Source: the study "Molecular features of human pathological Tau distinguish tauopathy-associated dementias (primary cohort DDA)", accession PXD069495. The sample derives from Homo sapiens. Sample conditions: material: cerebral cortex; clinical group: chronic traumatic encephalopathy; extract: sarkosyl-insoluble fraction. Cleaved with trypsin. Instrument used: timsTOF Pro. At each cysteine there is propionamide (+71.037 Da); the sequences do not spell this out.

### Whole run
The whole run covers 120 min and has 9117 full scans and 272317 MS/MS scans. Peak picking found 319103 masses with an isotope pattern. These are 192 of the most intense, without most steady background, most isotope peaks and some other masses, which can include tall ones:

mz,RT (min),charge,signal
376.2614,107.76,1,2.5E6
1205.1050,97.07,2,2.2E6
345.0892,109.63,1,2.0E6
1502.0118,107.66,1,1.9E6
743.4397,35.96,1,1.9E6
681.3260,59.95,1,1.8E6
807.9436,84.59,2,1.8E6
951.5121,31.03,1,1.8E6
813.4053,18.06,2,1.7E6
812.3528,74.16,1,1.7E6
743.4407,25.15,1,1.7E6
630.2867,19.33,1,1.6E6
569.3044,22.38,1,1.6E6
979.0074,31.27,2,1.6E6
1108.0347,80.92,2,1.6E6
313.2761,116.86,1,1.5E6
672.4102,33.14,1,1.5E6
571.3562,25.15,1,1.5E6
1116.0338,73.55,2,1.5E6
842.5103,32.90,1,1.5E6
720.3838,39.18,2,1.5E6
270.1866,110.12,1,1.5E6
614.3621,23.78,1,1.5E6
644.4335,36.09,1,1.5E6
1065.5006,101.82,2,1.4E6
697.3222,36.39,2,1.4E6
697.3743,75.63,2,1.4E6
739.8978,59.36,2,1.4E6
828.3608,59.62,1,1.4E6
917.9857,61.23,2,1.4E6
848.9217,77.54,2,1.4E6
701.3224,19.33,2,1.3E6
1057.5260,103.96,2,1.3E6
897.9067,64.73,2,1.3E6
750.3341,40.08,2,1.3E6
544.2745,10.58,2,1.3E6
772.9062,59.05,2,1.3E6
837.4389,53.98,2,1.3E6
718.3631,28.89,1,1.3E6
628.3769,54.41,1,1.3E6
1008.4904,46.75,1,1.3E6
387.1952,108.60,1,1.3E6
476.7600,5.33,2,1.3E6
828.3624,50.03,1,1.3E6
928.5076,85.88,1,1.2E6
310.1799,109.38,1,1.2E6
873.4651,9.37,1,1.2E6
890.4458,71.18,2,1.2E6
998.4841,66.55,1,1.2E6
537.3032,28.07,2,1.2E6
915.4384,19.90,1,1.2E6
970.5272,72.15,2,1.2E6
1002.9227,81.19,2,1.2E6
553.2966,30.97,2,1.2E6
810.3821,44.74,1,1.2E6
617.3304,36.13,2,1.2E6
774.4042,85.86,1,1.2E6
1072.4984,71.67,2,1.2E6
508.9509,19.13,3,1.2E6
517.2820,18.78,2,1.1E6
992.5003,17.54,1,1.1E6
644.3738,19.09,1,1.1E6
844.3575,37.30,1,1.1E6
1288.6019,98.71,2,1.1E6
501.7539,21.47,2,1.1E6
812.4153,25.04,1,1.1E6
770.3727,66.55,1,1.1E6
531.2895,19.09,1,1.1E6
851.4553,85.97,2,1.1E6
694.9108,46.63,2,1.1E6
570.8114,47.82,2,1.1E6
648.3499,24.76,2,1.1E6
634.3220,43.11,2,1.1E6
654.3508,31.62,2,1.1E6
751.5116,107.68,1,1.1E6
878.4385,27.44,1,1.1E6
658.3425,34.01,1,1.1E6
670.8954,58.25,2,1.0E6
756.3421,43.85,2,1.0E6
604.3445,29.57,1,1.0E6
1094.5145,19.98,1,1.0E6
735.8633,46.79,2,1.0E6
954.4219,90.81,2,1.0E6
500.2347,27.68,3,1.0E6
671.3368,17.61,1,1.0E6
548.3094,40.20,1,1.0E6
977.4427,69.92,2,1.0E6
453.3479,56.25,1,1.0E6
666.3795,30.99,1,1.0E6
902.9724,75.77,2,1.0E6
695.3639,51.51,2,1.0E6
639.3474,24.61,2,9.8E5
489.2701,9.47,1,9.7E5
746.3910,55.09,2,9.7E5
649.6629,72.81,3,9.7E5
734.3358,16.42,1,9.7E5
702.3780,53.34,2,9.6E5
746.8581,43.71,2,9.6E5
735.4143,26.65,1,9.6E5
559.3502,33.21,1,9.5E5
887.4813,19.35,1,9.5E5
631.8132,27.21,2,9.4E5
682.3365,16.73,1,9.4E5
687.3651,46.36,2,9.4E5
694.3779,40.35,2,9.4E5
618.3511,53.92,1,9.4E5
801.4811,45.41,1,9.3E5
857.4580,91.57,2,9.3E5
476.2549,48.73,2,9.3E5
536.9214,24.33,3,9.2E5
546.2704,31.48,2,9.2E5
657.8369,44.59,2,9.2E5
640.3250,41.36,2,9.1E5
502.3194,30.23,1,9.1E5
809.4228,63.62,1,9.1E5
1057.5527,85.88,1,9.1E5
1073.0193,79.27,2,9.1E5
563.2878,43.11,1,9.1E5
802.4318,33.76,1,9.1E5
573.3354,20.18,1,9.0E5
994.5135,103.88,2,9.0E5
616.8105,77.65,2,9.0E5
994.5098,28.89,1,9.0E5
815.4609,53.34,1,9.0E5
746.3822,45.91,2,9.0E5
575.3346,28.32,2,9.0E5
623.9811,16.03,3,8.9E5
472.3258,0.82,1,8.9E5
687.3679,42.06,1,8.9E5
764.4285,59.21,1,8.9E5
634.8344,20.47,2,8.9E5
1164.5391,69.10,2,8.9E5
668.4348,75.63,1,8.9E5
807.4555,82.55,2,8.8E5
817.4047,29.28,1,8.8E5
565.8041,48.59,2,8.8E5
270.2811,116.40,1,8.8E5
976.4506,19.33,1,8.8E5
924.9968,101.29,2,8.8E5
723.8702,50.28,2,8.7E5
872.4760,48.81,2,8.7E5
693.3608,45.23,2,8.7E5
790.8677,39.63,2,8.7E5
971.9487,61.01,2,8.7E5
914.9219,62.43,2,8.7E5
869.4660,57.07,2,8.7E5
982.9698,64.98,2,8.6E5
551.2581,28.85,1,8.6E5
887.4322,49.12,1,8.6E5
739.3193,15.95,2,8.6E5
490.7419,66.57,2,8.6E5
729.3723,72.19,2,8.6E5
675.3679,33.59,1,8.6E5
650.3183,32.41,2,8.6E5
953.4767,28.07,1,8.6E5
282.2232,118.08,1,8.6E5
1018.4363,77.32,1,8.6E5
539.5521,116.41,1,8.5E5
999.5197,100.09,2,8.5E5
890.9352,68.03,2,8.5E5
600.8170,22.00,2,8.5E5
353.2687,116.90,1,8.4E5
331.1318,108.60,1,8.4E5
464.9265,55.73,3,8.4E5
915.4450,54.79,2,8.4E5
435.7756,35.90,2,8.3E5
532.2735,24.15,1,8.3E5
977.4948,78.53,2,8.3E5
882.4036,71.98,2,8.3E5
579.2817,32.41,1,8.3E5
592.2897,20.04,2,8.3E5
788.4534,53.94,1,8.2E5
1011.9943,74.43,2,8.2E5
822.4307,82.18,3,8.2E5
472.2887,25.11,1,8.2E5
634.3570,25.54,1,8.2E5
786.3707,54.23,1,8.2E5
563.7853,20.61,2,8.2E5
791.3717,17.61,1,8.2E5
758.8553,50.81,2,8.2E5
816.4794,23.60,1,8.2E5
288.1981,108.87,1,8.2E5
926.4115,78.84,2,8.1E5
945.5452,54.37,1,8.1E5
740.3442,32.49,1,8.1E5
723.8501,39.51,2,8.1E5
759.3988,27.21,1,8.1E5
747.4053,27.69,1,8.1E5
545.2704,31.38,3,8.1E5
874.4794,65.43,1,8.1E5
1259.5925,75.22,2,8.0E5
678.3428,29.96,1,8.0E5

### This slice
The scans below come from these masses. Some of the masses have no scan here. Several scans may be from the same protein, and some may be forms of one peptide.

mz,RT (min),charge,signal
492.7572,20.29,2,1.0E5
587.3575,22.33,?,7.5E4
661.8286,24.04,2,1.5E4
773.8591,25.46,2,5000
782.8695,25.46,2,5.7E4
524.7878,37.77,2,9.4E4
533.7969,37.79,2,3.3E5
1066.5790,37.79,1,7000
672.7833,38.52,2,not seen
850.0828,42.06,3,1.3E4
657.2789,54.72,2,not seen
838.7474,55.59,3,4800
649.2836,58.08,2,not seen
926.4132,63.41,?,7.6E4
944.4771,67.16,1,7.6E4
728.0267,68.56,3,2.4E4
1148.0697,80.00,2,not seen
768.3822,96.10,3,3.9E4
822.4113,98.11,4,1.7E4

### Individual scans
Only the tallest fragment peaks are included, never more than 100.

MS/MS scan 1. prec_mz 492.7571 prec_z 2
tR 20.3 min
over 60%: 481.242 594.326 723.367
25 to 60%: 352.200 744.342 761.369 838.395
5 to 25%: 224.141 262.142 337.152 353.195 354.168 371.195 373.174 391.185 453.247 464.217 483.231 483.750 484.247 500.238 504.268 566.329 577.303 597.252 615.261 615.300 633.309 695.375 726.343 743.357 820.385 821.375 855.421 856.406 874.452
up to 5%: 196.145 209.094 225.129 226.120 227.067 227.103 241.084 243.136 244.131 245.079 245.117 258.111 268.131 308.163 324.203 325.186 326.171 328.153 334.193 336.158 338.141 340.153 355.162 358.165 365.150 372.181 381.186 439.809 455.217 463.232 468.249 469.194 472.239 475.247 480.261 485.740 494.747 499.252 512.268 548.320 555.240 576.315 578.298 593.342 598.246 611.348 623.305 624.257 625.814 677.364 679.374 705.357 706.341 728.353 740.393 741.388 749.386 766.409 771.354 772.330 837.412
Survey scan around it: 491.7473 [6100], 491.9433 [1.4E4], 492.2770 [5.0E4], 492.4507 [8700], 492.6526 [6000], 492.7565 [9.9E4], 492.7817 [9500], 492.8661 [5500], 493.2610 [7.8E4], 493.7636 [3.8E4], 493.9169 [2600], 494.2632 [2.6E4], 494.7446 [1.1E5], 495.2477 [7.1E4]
Candidate peptides: unassigned

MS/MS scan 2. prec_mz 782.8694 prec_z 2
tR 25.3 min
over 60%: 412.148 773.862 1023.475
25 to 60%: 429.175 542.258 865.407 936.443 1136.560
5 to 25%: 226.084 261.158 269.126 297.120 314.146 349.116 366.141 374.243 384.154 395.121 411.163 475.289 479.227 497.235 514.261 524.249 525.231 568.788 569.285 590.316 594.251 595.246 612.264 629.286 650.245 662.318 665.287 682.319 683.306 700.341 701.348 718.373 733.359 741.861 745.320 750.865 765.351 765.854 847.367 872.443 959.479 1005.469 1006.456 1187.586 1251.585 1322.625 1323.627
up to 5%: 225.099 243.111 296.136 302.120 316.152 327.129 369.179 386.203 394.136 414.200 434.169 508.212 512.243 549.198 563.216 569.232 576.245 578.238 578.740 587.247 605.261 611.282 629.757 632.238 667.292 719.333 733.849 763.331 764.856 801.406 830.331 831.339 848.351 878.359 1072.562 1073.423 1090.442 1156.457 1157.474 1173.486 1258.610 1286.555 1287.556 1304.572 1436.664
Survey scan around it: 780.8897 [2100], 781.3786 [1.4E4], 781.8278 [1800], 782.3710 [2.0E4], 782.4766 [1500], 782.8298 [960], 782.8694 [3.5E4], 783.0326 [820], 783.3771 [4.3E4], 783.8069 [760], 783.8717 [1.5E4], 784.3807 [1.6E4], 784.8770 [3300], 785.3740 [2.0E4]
Candidate peptides:
1. QNADISAM(+15.99)QDTINK | 0.99
Source protein: Neurofilament light polypeptide (NEFL, P07196)
Peak assignments:
  261.158 y2
  374.243 y3
  475.289 y4
  590.316 y5
  718.373 y6
  865.407 y7
  936.443 y8
  1023.475 y9
  512.243 y9++
  1136.560 y10
  568.788 y10++
  1251.585 y11
  1322.625 y12
  1436.664 y13
  243.111 b2
  314.146 b3
  429.175 b4
  542.258 b5
  629.286 b6
  847.367 b8
  1090.442 b10
  1304.572 b12
  701.348 y6-NH3
  801.406 y7-CH4SO
  872.443 y8-CH4SO
  959.479 y9-CH4SO
  1005.469 y9-H2O
  1006.456 y9-NH3
  1072.562 y10-CH4SO
  1187.586 y11-CH4SO
  225.099 b2-H2O
  226.084 b2-NH3
  296.136 b3-H2O
  297.120 b3-NH3
  411.163 b4-H2O
  412.148 b4-NH3
  524.249 b5-H2O
  525.231 b5-NH3
  611.282 b6-H2O
  612.264 b6-NH3
  682.319 b7-H2O
  683.306 b7-NH3
  830.331 b8-NH3
  1073.423 b10-NH3
  1173.486 b11-H2O
  1286.555 b12-H2O
  1287.556 b12-NH3
  514.261 a5
  750.865 precursor-CH4SO++
  773.862 precursor-H2O++
  316.152 internal-DIS
  414.200 internal-NADI
  434.169 internal-SAM(+15.99)Q
  569.285 y10++ isotope
  1323.627 y12 isotope

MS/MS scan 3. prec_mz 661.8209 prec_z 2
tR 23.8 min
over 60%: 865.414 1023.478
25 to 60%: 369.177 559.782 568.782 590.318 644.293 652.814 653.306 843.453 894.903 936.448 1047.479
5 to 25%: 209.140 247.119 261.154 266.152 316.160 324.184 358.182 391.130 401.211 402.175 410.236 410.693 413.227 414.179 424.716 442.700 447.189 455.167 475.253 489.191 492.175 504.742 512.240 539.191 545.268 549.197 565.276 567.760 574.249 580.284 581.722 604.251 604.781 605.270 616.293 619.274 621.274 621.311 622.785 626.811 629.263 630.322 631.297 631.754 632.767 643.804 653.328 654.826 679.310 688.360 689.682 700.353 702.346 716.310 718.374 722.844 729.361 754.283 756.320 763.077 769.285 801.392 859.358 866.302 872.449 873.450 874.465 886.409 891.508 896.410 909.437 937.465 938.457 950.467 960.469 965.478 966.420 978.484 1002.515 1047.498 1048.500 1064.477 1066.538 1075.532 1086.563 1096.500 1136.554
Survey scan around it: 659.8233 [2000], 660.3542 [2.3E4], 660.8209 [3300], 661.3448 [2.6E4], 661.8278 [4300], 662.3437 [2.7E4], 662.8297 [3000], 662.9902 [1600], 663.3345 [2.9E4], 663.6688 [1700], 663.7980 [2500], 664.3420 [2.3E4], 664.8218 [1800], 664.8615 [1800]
Against scan 2, this peptide measures about 242.10 Da lighter. Shared peaks include scan 2's y5, y6, y7, y8, y9, y9++, y10 and y10++. Moved by the same mass: scan 2's b8 to 605.270 (b6 here).
Candidate peptides:
1. ADISAM(+15.99)QDTINK | 0.99
Source protein: Neurofilament light polypeptide (NEFL, P07196)
Peak assignments:
  261.154 y2
  590.318 y5
  718.374 y6
  865.414 y7
  936.448 y8
  1023.478 y9
  512.240 y9++
  1136.554 y10
  568.782 y10++
  605.270 b6
  700.353 y6-H2O
  872.449 y8-CH4SO
  559.782 y10-H2O++
  369.177 b4-H2O
  652.814 precursor-H2O++
  653.306 precursor-NH3++
  391.130 internal-M(+15.99)QD
  492.175 internal-M(+15.99)QDT

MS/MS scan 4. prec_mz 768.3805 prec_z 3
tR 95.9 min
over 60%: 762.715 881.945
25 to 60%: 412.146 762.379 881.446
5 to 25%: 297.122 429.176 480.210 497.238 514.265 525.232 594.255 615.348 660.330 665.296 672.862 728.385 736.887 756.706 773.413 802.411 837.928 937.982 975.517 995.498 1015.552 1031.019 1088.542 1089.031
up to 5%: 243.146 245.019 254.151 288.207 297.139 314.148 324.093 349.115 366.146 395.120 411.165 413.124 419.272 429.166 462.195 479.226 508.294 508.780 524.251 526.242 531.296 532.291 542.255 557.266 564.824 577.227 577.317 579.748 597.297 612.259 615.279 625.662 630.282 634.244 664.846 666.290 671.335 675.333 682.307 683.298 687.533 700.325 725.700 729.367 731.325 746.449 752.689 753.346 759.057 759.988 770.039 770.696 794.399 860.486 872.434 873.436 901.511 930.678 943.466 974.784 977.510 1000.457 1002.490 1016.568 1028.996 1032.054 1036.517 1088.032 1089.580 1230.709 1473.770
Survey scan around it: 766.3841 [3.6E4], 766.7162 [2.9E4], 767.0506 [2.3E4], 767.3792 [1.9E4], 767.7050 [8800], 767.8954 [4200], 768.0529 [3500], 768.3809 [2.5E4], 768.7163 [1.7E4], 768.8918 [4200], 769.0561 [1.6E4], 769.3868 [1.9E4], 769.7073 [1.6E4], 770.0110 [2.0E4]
Against scan 2, this peptide measures about 738.40 Da heavier. Recurring here: scan 2's b3, b4 and b5. Moved by the same mass, divided by the ion's charge: scan 2's y9++ to 881.446 (y15++ here), y10++ to 937.982 (y16++ here).
Candidate peptides:
1. QNADISAMQDTINKLENELR | 0.99
Source protein: Neurofilament light polypeptide (NEFL, P07196)
Peak assignments:
  288.207 y2
  531.296 y4
  660.330 y5
  773.413 y6
  901.511 y7
  1015.552 y8
  564.824 y9++
  615.348 y10++
  672.862 y11++
  736.887 y12++
  802.411 y13++
  837.928 y14++
  881.446 y15++
  937.982 y16++
  995.498 y17++
  1031.019 y18++
  1088.032 y19++
  725.700 y19+++
  314.148 b3
  429.176 b4
  542.255 b5
  700.325 b7
  514.265 y4-NH3
  728.385 y12-NH3++
  872.434 y15-H2O++
  297.122 b3-NH3
  411.165 b4-H2O
  412.146 b4-NH3
  524.251 b5-H2O
  525.232 b5-NH3
  612.259 b6-NH3
  682.307 b7-H2O
  683.298 b7-NH3
  762.379 precursor-H2O+++
  762.715 precursor-NH3+++
  243.146 internal-NK
  881.945 y15++ isotope
  1088.542 y19++ isotope

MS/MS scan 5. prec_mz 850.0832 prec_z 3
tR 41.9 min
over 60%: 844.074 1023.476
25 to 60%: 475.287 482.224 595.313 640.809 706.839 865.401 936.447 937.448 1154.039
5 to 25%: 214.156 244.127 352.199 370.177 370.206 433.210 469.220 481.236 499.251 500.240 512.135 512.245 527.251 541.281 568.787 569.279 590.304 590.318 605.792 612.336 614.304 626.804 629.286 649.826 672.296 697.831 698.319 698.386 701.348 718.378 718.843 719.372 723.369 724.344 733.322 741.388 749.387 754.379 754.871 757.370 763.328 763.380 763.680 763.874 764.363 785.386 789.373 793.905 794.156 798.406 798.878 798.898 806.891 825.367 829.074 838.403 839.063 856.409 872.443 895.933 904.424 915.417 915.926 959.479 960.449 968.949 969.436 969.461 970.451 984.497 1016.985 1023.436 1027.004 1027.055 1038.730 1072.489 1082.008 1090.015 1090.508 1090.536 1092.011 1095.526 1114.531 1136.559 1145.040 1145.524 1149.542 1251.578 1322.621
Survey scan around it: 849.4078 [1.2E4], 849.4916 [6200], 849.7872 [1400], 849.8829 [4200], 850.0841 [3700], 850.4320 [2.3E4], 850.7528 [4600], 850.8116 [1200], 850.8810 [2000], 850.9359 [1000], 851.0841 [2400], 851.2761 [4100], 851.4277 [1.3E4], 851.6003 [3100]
Relative to scan 2, the neutral mass is about 983.50 Da heavier. Shared peaks include that scan's y7, y8, y9, y9++, y10, y10++, y11 and y12.
Candidate peptides:
1. QLQELEDKQNADISAM(+15.99)QDTINK | 0.99
Source protein: Neurofilament light polypeptide (NEFL, P07196)
Peak assignments:
  475.287 y4
  590.318 y5
  718.378 y6
  865.401 y7
  433.210 y7++
  936.447 y8
  1023.476 y9
  512.245 y9++
  1136.559 y10
  568.787 y10++
  1251.578 y11
  1322.621 y12
  718.843 y13++
  904.424 y16++
  968.949 y17++
  1090.015 y19++
  1154.039 y20++
  370.206 b3
  499.251 b4
  612.336 b5
  741.388 b6
  856.409 b7
  984.497 b8
  706.839 b12++
  763.380 b13++
  806.891 b14++
  915.926 b16++
  244.127 y2-NH3
  701.348 y6-NH3
  872.443 y8-CH4SO
  959.479 y9-CH4SO
  895.933 y16-NH3++
  960.449 y17-NH3++
  1016.985 y18-NH3++
  1145.040 y20-H2O++
  1145.524 y20-NH3++
  352.199 b3-H2O
  481.236 b4-H2O
  482.224 b4-NH3
  595.313 b5-NH3
  723.369 b6-H2O
  724.344 b6-NH3
  838.403 b7-H2O
  1095.526 b9-NH3
  640.809 b11-NH3++
  697.831 b12-H2O++
  698.319 b12-NH3++
  754.379 b13-H2O++
  754.871 b13-NH3++
  214.156 a2
  844.074 precursor-H2O+++
  937.448 y8 isotope
  1090.508 y19++ isotope

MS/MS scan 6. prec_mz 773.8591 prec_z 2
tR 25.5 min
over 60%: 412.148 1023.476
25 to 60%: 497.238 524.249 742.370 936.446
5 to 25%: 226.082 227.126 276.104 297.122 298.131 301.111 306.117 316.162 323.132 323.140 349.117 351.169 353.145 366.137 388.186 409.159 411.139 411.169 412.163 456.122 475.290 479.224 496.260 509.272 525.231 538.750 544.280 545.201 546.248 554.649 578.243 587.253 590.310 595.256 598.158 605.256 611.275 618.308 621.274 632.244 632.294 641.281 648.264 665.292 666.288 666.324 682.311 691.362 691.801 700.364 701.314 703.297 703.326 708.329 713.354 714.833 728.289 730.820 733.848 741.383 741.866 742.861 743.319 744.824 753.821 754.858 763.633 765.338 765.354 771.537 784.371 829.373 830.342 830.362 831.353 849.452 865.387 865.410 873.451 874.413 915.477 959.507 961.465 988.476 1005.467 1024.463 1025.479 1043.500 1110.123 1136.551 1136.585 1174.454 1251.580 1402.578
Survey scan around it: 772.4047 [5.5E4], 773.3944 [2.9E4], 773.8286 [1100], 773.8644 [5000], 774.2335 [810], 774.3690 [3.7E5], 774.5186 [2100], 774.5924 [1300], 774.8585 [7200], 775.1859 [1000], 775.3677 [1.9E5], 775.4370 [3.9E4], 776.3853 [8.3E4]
Candidate peptides:
1. QNAD(-18.01)ISAM(+15.99)QDTINK | 0.20
2. QNADIS(-18.01)AM(+15.99)QDTINK | 0.15
The site of the modification is ambiguous.
Source protein: Neurofilament light polypeptide (NEFL, P07196), if the peptide is right
Peak assignments (best match):
  475.290 y4
  590.310 y5
  865.410 y7
  936.446 y8
  1023.476 y9
  1136.551 y10
  411.169 b4
  524.249 b5
  611.275 b6
  682.311 b7
  700.364 y6-H2O
  1005.467 y9-H2O
  701.314 y13-NH3++
  226.082 b2-NH3
  297.122 b3-NH3
  665.292 b7-NH3
  741.866 precursor-CH4SO++
  765.354 precursor-NH3++

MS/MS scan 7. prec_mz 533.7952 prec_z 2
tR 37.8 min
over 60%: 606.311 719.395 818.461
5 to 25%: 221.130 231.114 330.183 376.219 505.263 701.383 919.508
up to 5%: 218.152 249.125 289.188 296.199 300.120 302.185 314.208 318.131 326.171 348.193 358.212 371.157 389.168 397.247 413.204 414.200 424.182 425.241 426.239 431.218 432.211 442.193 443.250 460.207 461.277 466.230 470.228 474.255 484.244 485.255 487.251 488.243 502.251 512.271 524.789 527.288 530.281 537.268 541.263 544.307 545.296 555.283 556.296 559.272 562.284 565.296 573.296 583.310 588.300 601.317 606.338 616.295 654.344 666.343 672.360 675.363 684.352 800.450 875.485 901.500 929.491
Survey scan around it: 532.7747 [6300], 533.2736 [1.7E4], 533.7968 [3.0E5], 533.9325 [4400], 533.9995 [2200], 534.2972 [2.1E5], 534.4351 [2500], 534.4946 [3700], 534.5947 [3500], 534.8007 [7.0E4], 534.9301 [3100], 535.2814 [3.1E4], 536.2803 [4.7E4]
Candidate peptides:
1. FTVLTESAAK | 0.99
Source protein: Neurofilament light polypeptide (NEFL, P07196)
Peak assignments:
  218.152 y2
  289.188 y3
  376.219 y4
  505.263 y5
  606.311 y6
  719.395 y7
  818.461 y8
  919.508 y9
  249.125 b2
  348.193 b3
  461.277 b4
  358.212 y4-H2O
  487.251 y5-H2O
  588.300 y6-H2O
  701.383 y7-H2O
  800.450 y8-H2O
  901.500 y9-H2O
  231.114 b2-H2O
  330.183 b3-H2O
  221.130 a2
  524.789 precursor-H2O++
  296.199 internal-TVL-H2O
  300.120 internal-TES-H2O
  314.208 internal-TVL
  318.131 internal-TES
  389.168 internal-TESA
  431.218 internal-LTES
  443.250 internal-VLTE

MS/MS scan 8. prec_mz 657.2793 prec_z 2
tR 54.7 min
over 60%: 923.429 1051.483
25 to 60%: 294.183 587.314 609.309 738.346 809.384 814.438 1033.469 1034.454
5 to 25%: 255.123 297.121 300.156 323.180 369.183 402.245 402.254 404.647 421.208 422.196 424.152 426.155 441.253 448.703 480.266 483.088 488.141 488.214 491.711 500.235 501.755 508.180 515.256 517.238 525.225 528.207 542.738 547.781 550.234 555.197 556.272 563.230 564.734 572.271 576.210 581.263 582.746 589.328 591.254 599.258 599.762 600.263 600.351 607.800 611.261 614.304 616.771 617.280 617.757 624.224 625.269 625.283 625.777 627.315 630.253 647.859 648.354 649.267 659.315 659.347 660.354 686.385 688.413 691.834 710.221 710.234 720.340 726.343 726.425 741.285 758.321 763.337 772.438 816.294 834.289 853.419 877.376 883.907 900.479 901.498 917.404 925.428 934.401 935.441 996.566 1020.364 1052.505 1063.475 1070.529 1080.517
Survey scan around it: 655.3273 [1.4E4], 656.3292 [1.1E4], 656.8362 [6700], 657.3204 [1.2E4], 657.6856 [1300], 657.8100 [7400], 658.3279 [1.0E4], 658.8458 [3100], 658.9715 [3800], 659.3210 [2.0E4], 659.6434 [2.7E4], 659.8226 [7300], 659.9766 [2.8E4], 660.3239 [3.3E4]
Candidate peptides:
1. N(+0.98)M(+15.99)QNAEEWFK | 0.99
Source protein: Neurofilament light polypeptide (NEFL, P07196)
Peak assignments:
  294.183 y2
  480.266 y3
  609.309 y4
  738.346 y5
  809.384 y6
  923.429 y7
  1051.483 y8
  599.762 y9++
  576.210 b5
  834.289 b7
  1020.364 b8
  720.340 y5-H2O
  1033.469 y8-H2O
  1034.454 y8-NH3
  517.238 y8-H2O++
  591.254 y9-NH3++
  488.141 b4-NH3
  816.294 b7-H2O

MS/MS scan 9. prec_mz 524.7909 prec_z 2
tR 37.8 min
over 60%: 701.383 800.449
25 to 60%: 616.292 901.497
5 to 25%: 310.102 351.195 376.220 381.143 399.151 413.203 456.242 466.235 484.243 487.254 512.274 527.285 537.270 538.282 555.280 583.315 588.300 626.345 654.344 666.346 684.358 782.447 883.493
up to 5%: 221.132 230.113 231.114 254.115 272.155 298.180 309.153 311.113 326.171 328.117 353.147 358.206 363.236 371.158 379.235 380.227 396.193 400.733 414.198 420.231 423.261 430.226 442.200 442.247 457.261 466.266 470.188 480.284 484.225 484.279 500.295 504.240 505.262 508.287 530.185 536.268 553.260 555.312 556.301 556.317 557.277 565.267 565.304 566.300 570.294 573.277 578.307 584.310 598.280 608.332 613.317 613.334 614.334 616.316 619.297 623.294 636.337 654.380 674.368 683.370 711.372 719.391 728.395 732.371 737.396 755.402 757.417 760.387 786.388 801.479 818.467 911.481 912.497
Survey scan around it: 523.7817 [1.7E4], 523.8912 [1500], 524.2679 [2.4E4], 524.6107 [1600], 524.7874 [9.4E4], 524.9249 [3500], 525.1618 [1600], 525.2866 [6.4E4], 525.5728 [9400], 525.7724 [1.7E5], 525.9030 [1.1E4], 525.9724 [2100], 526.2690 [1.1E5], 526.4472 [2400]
Candidate peptides: no confident match

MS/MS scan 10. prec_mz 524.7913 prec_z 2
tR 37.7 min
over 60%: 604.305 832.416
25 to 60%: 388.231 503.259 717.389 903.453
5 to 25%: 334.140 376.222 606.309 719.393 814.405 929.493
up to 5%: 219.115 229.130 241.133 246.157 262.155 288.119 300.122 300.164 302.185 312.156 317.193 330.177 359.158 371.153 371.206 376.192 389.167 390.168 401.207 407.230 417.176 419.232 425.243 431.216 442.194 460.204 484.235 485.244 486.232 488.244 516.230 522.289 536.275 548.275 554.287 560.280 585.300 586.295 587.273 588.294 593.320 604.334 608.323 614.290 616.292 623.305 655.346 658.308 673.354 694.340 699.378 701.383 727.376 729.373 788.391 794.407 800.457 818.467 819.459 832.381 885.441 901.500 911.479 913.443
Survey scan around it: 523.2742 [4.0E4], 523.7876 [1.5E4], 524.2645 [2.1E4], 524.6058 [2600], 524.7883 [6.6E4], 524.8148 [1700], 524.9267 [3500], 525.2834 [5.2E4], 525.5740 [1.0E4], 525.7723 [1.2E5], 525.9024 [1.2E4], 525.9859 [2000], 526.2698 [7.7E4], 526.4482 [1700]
Candidate peptides:
1. FT(-18.01)VLTESAAK | 0.40
Source protein: Neurofilament light polypeptide (NEFL, P07196), if the peptide is right
Peak assignments:
  376.222 y4
  606.309 y6
  719.393 y7
  818.467 y8
  901.500 y9
  330.177 b3
  673.354 b6
  588.294 y6-H2O
  701.383 y7-H2O
  800.457 y8-H2O
  655.346 b6-H2O
  302.185 a3

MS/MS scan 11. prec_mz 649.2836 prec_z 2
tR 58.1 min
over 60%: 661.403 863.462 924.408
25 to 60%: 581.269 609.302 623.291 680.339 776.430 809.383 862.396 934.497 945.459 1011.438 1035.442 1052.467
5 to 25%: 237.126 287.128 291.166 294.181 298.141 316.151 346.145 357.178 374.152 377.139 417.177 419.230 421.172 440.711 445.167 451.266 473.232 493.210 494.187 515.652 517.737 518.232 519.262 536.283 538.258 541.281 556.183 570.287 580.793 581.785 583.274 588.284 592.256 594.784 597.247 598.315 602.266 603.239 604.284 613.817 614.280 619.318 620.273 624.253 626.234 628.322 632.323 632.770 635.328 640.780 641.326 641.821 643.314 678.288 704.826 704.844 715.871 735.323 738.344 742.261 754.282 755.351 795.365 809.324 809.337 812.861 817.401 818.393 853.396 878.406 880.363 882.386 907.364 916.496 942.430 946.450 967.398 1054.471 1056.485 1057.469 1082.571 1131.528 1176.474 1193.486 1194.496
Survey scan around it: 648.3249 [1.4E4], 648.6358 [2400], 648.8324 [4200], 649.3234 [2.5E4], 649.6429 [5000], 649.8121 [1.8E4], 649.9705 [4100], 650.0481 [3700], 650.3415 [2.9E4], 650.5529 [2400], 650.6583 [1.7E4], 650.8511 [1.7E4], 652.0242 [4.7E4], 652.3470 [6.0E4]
Compared with scan 8, this peptide measures about 15.99 Da lighter. The peaks in common include that scan's y2, y4, y5 and y6.
Candidate peptides:
1. NMQN(+0.98)AEEWFK | 0.99
Source protein: Neurofilament light polypeptide (NEFL, P07196)
Peak assignments:
  294.181 y2
  609.302 y4
  738.344 y5
  809.383 y6
  924.408 y7
  1052.467 y8
  592.256 y9++
  374.152 b3
  1035.442 y8-NH3
  517.737 y8-H2O++

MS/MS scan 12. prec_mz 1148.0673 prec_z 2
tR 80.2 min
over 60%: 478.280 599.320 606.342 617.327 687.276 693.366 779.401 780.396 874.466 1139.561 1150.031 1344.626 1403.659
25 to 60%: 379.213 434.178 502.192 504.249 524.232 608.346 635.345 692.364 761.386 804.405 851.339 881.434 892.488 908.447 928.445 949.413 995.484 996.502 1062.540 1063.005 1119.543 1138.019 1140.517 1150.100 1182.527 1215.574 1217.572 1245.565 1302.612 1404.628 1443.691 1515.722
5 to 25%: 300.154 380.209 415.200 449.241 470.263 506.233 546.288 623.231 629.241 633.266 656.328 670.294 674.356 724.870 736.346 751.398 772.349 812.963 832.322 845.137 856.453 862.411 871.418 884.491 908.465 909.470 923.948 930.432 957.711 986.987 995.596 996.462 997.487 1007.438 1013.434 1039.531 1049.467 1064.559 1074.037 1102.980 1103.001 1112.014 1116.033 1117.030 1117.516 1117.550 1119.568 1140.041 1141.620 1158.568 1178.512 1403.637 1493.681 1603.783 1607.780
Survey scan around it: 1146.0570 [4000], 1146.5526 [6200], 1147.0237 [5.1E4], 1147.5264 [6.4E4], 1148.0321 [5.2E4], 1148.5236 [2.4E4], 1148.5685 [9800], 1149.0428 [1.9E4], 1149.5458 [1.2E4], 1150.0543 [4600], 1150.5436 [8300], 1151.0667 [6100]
Candidate peptides:
1. LSFTSVGSITSGYSQSSQVFGR | 0.99
Source protein: Neurofilament light polypeptide (NEFL, P07196)
Peak assignments:
  379.213 y3
  478.280 y4
  606.342 y5
  693.366 y6
  780.396 y7
  908.465 y8
  995.484 y9
  1158.568 y10
  1215.574 y11
  1302.612 y12
  1403.659 y13
  1603.783 y15
  923.948 y18++
  449.241 b4
  635.345 b6
  692.364 b7
  779.401 b8
  892.488 b9
  1515.722 b15
  871.418 y17-H2O++
  617.327 b6-H2O
  674.356 b7-H2O
  761.386 b8-H2O
  874.466 b9-H2O
  1062.540 b11-H2O
  1119.568 b12-H2O
  751.398 a8
  1139.561 precursor-NH3++
  909.470 y8 isotope

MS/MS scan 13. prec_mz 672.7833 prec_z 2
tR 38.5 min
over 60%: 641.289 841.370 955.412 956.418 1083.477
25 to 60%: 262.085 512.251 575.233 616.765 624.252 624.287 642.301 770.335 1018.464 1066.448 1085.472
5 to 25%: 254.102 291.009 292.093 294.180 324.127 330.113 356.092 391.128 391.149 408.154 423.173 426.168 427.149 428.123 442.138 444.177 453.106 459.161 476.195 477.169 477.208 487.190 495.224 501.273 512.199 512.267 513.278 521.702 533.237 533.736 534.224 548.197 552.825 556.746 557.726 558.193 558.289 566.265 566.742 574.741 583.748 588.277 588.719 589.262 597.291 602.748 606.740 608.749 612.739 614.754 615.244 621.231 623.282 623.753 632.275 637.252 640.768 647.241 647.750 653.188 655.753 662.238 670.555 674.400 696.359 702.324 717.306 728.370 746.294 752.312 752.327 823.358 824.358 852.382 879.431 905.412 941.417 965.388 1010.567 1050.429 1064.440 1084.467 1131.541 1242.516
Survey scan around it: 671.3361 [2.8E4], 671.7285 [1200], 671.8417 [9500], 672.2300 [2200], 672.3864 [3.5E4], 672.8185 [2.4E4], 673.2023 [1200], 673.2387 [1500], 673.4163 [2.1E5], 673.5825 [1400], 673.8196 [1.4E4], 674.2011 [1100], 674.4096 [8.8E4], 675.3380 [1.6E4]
Candidate peptides:
1. NM(+15.99)QNAEEW(+31.99)FK | 0.90
Source protein: Neurofilament light polypeptide (NEFL, P07196)
Peak assignments:
  294.180 y2
  512.251 y3
  641.289 y4
  770.335 y5
  841.370 y6
  955.412 y7
  1083.477 y8
  262.085 b2
  495.224 y3-NH3
  623.282 y4-H2O
  752.327 y5-H2O
  823.358 y6-H2O
  1066.448 y8-NH3
  533.237 y8-H2O++
  558.193 b5-NH3
  548.197 internal-AEEW(+31.99)
  533.736 y8-H2O++ isotope

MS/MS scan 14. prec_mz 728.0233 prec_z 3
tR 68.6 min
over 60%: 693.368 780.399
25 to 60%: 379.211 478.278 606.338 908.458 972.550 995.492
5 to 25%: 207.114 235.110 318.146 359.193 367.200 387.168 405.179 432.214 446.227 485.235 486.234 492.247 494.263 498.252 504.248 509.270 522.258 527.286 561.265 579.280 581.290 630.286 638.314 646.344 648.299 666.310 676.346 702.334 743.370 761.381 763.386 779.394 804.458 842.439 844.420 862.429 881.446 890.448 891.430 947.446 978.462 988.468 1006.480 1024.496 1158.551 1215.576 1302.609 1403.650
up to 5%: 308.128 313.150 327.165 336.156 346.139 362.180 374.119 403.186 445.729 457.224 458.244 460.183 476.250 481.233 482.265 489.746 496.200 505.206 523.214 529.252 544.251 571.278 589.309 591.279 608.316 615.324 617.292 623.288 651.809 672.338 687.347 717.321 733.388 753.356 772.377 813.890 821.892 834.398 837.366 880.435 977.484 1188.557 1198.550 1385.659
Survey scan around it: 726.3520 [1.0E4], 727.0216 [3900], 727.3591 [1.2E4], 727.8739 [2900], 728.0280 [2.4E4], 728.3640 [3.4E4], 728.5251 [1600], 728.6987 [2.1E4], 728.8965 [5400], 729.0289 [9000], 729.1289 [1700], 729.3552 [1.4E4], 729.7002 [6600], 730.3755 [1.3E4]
Relative to scan 12, the neutral mass is about 113.07 Da lighter. Recurring here: that scan's y6, y7, y8, y9, y10, y11, y12 and y13. Moved by the same mass: scan 12's b7 to 579.280 (b6 here).
Candidate peptides:
1. SFTSVGSITSGYSQSSQVFGR | 0.99
Source protein: Neurofilament light polypeptide (NEFL, P07196)
Peak assignments:
  379.211 y3
  478.278 y4
  606.338 y5
  693.368 y6
  780.399 y7
  908.458 y8
  995.492 y9
  498.252 y9++
  1158.551 y10
  1215.576 y11
  1302.609 y12
  651.809 y12++
  1403.650 y13
  702.334 y13++
  235.110 b2
  336.156 b3
  522.258 b5
  579.280 b6
  666.310 b7
  779.394 b8
  880.435 b9
  1024.496 b11
  362.180 y3-NH3
  589.309 y5-NH3
  676.346 y6-NH3
  890.448 y8-H2O
  891.430 y8-NH3
  445.729 y8-H2O++
  977.484 y9-H2O
  978.462 y9-NH3
  1198.550 y11-NH3
  1385.659 y13-H2O
  821.892 y16-H2O++
  318.146 b3-H2O
  405.179 b4-H2O
  504.248 b5-H2O
  561.265 b6-H2O
  648.299 b7-H2O
  761.381 b8-H2O
  862.429 b9-H2O
  1006.480 b11-H2O
  207.114 a2
  494.263 a5
  638.314 a7
  359.193 internal-GSIT

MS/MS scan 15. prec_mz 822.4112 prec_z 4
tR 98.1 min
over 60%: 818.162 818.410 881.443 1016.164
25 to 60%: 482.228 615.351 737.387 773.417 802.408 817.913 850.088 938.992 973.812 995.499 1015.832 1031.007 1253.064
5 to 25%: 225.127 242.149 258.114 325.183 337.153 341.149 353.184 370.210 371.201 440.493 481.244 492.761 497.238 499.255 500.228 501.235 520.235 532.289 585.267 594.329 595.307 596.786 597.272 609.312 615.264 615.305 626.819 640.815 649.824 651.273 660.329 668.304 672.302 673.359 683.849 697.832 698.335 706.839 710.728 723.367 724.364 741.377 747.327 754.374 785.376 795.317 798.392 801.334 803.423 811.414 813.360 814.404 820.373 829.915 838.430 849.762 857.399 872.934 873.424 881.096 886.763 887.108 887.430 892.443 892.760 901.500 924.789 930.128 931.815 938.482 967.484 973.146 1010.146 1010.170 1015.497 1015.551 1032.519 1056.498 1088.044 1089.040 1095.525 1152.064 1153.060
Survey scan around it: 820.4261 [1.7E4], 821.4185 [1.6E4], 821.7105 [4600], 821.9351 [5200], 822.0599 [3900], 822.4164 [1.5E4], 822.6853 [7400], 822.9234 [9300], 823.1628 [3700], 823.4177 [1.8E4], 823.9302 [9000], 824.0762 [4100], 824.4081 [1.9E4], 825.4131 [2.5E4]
Compared with scan 4, the neutral mass is about 983.50 Da heavier. Shared peaks include scan 4's y7, y8, y10++, y13++, y15++, y17++, y18++ and y19++.
Candidate peptides:
1. QLQELEDKQNADISAMQDTINKLENELR | 0.99
Source protein: Neurofilament light polypeptide (NEFL, P07196)
Peak assignments:
  660.329 y5
  773.417 y6
  901.500 y7
  1015.551 y8
  615.351 y10++
  802.408 y13++
  881.443 y15++
  995.499 y17++
  1031.007 y18++
  1088.044 y19++
  1152.064 y20++
  892.443 y23+++
  930.128 y24+++
  973.146 y25+++
  1015.832 y26+++
  242.149 b2
  370.210 b3
  499.255 b4
  741.377 b6
  492.761 b8++
  706.839 b12++
  872.934 y15-NH3++
  225.127 b2-NH3
  353.184 b3-NH3
  481.244 b4-H2O
  482.228 b4-NH3
  594.329 b5-H2O
  595.307 b5-NH3
  723.367 b6-H2O
  724.364 b6-NH3
  967.484 b8-NH3
  1095.525 b9-NH3
  640.815 b11-NH3++
  697.832 b12-H2O++
  698.335 b12-NH3++
  754.374 b13-H2O++
  798.392 b14-NH3++
  817.913 precursor-H2O++++
  818.162 precursor-NH3++++
  371.201 internal-KQN
  818.410 precursor-NH3++++ isotope
  1016.164 y26+++ isotope

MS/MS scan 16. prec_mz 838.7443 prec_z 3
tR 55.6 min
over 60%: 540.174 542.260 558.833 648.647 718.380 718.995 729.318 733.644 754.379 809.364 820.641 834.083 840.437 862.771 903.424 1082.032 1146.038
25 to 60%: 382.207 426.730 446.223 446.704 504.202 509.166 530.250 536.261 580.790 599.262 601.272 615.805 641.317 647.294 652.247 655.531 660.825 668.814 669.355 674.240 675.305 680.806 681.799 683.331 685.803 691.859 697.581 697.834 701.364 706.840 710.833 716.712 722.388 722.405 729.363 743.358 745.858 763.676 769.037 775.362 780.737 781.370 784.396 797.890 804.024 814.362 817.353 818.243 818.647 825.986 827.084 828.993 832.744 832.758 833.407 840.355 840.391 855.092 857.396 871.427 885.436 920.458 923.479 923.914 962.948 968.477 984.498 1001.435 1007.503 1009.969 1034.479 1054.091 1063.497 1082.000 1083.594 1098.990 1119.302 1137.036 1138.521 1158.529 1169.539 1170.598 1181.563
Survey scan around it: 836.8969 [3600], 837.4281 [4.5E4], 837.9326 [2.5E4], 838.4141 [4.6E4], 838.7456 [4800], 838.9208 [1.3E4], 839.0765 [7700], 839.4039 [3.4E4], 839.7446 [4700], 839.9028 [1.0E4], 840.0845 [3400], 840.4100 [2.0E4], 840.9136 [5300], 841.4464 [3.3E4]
Candidate peptides: no confident match

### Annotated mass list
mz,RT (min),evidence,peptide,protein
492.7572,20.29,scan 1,unassigned,-
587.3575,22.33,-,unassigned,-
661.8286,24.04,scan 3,ADISAM(+15.99)QDTINK,NEFL
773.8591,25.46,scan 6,QNAD(-18.01)ISAM(+15.99)QDTINK (only a guess),"NEFL, if the peptide is right"
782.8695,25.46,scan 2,QNADISAM(+15.99)QDTINK,NEFL
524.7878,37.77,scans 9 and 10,FT(-18.01)VLTESAAK (only a guess),"NEFL, if the peptide is right"
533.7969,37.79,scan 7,FTVLTESAAK,NEFL
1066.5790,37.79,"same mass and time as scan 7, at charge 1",FTVLTESAAK,NEFL
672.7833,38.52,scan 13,NM(+15.99)QNAEEW(+31.99)FK,NEFL
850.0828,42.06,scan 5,QLQELEDKQNADISAM(+15.99)QDTINK,NEFL
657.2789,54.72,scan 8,N(+0.98)M(+15.99)QNAEEWFK,NEFL
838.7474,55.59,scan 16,unassigned,-
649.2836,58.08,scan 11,NMQN(+0.98)AEEWFK,NEFL
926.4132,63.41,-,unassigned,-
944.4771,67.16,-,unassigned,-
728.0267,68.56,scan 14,SFTSVGSITSGYSQSSQVFGR,NEFL
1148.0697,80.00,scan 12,LSFTSVGSITSGYSQSSQVFGR,NEFL
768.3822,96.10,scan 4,QNADISAMQDTINKLENELR,NEFL
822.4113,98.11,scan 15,QLQELEDKQNADISAMQDTINKLENELR,NEFL

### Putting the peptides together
- Scans 2, 3, 4, 5, 7, 8, 11, 12, 13, 14 and 15: 9 peptides of Neurofilament light polypeptide (NEFL, P07196). These scans cover residues 272-281, 284-293, 332-359 and 400-421 of its 543 residues. Scans 6 and 10 may belong here too.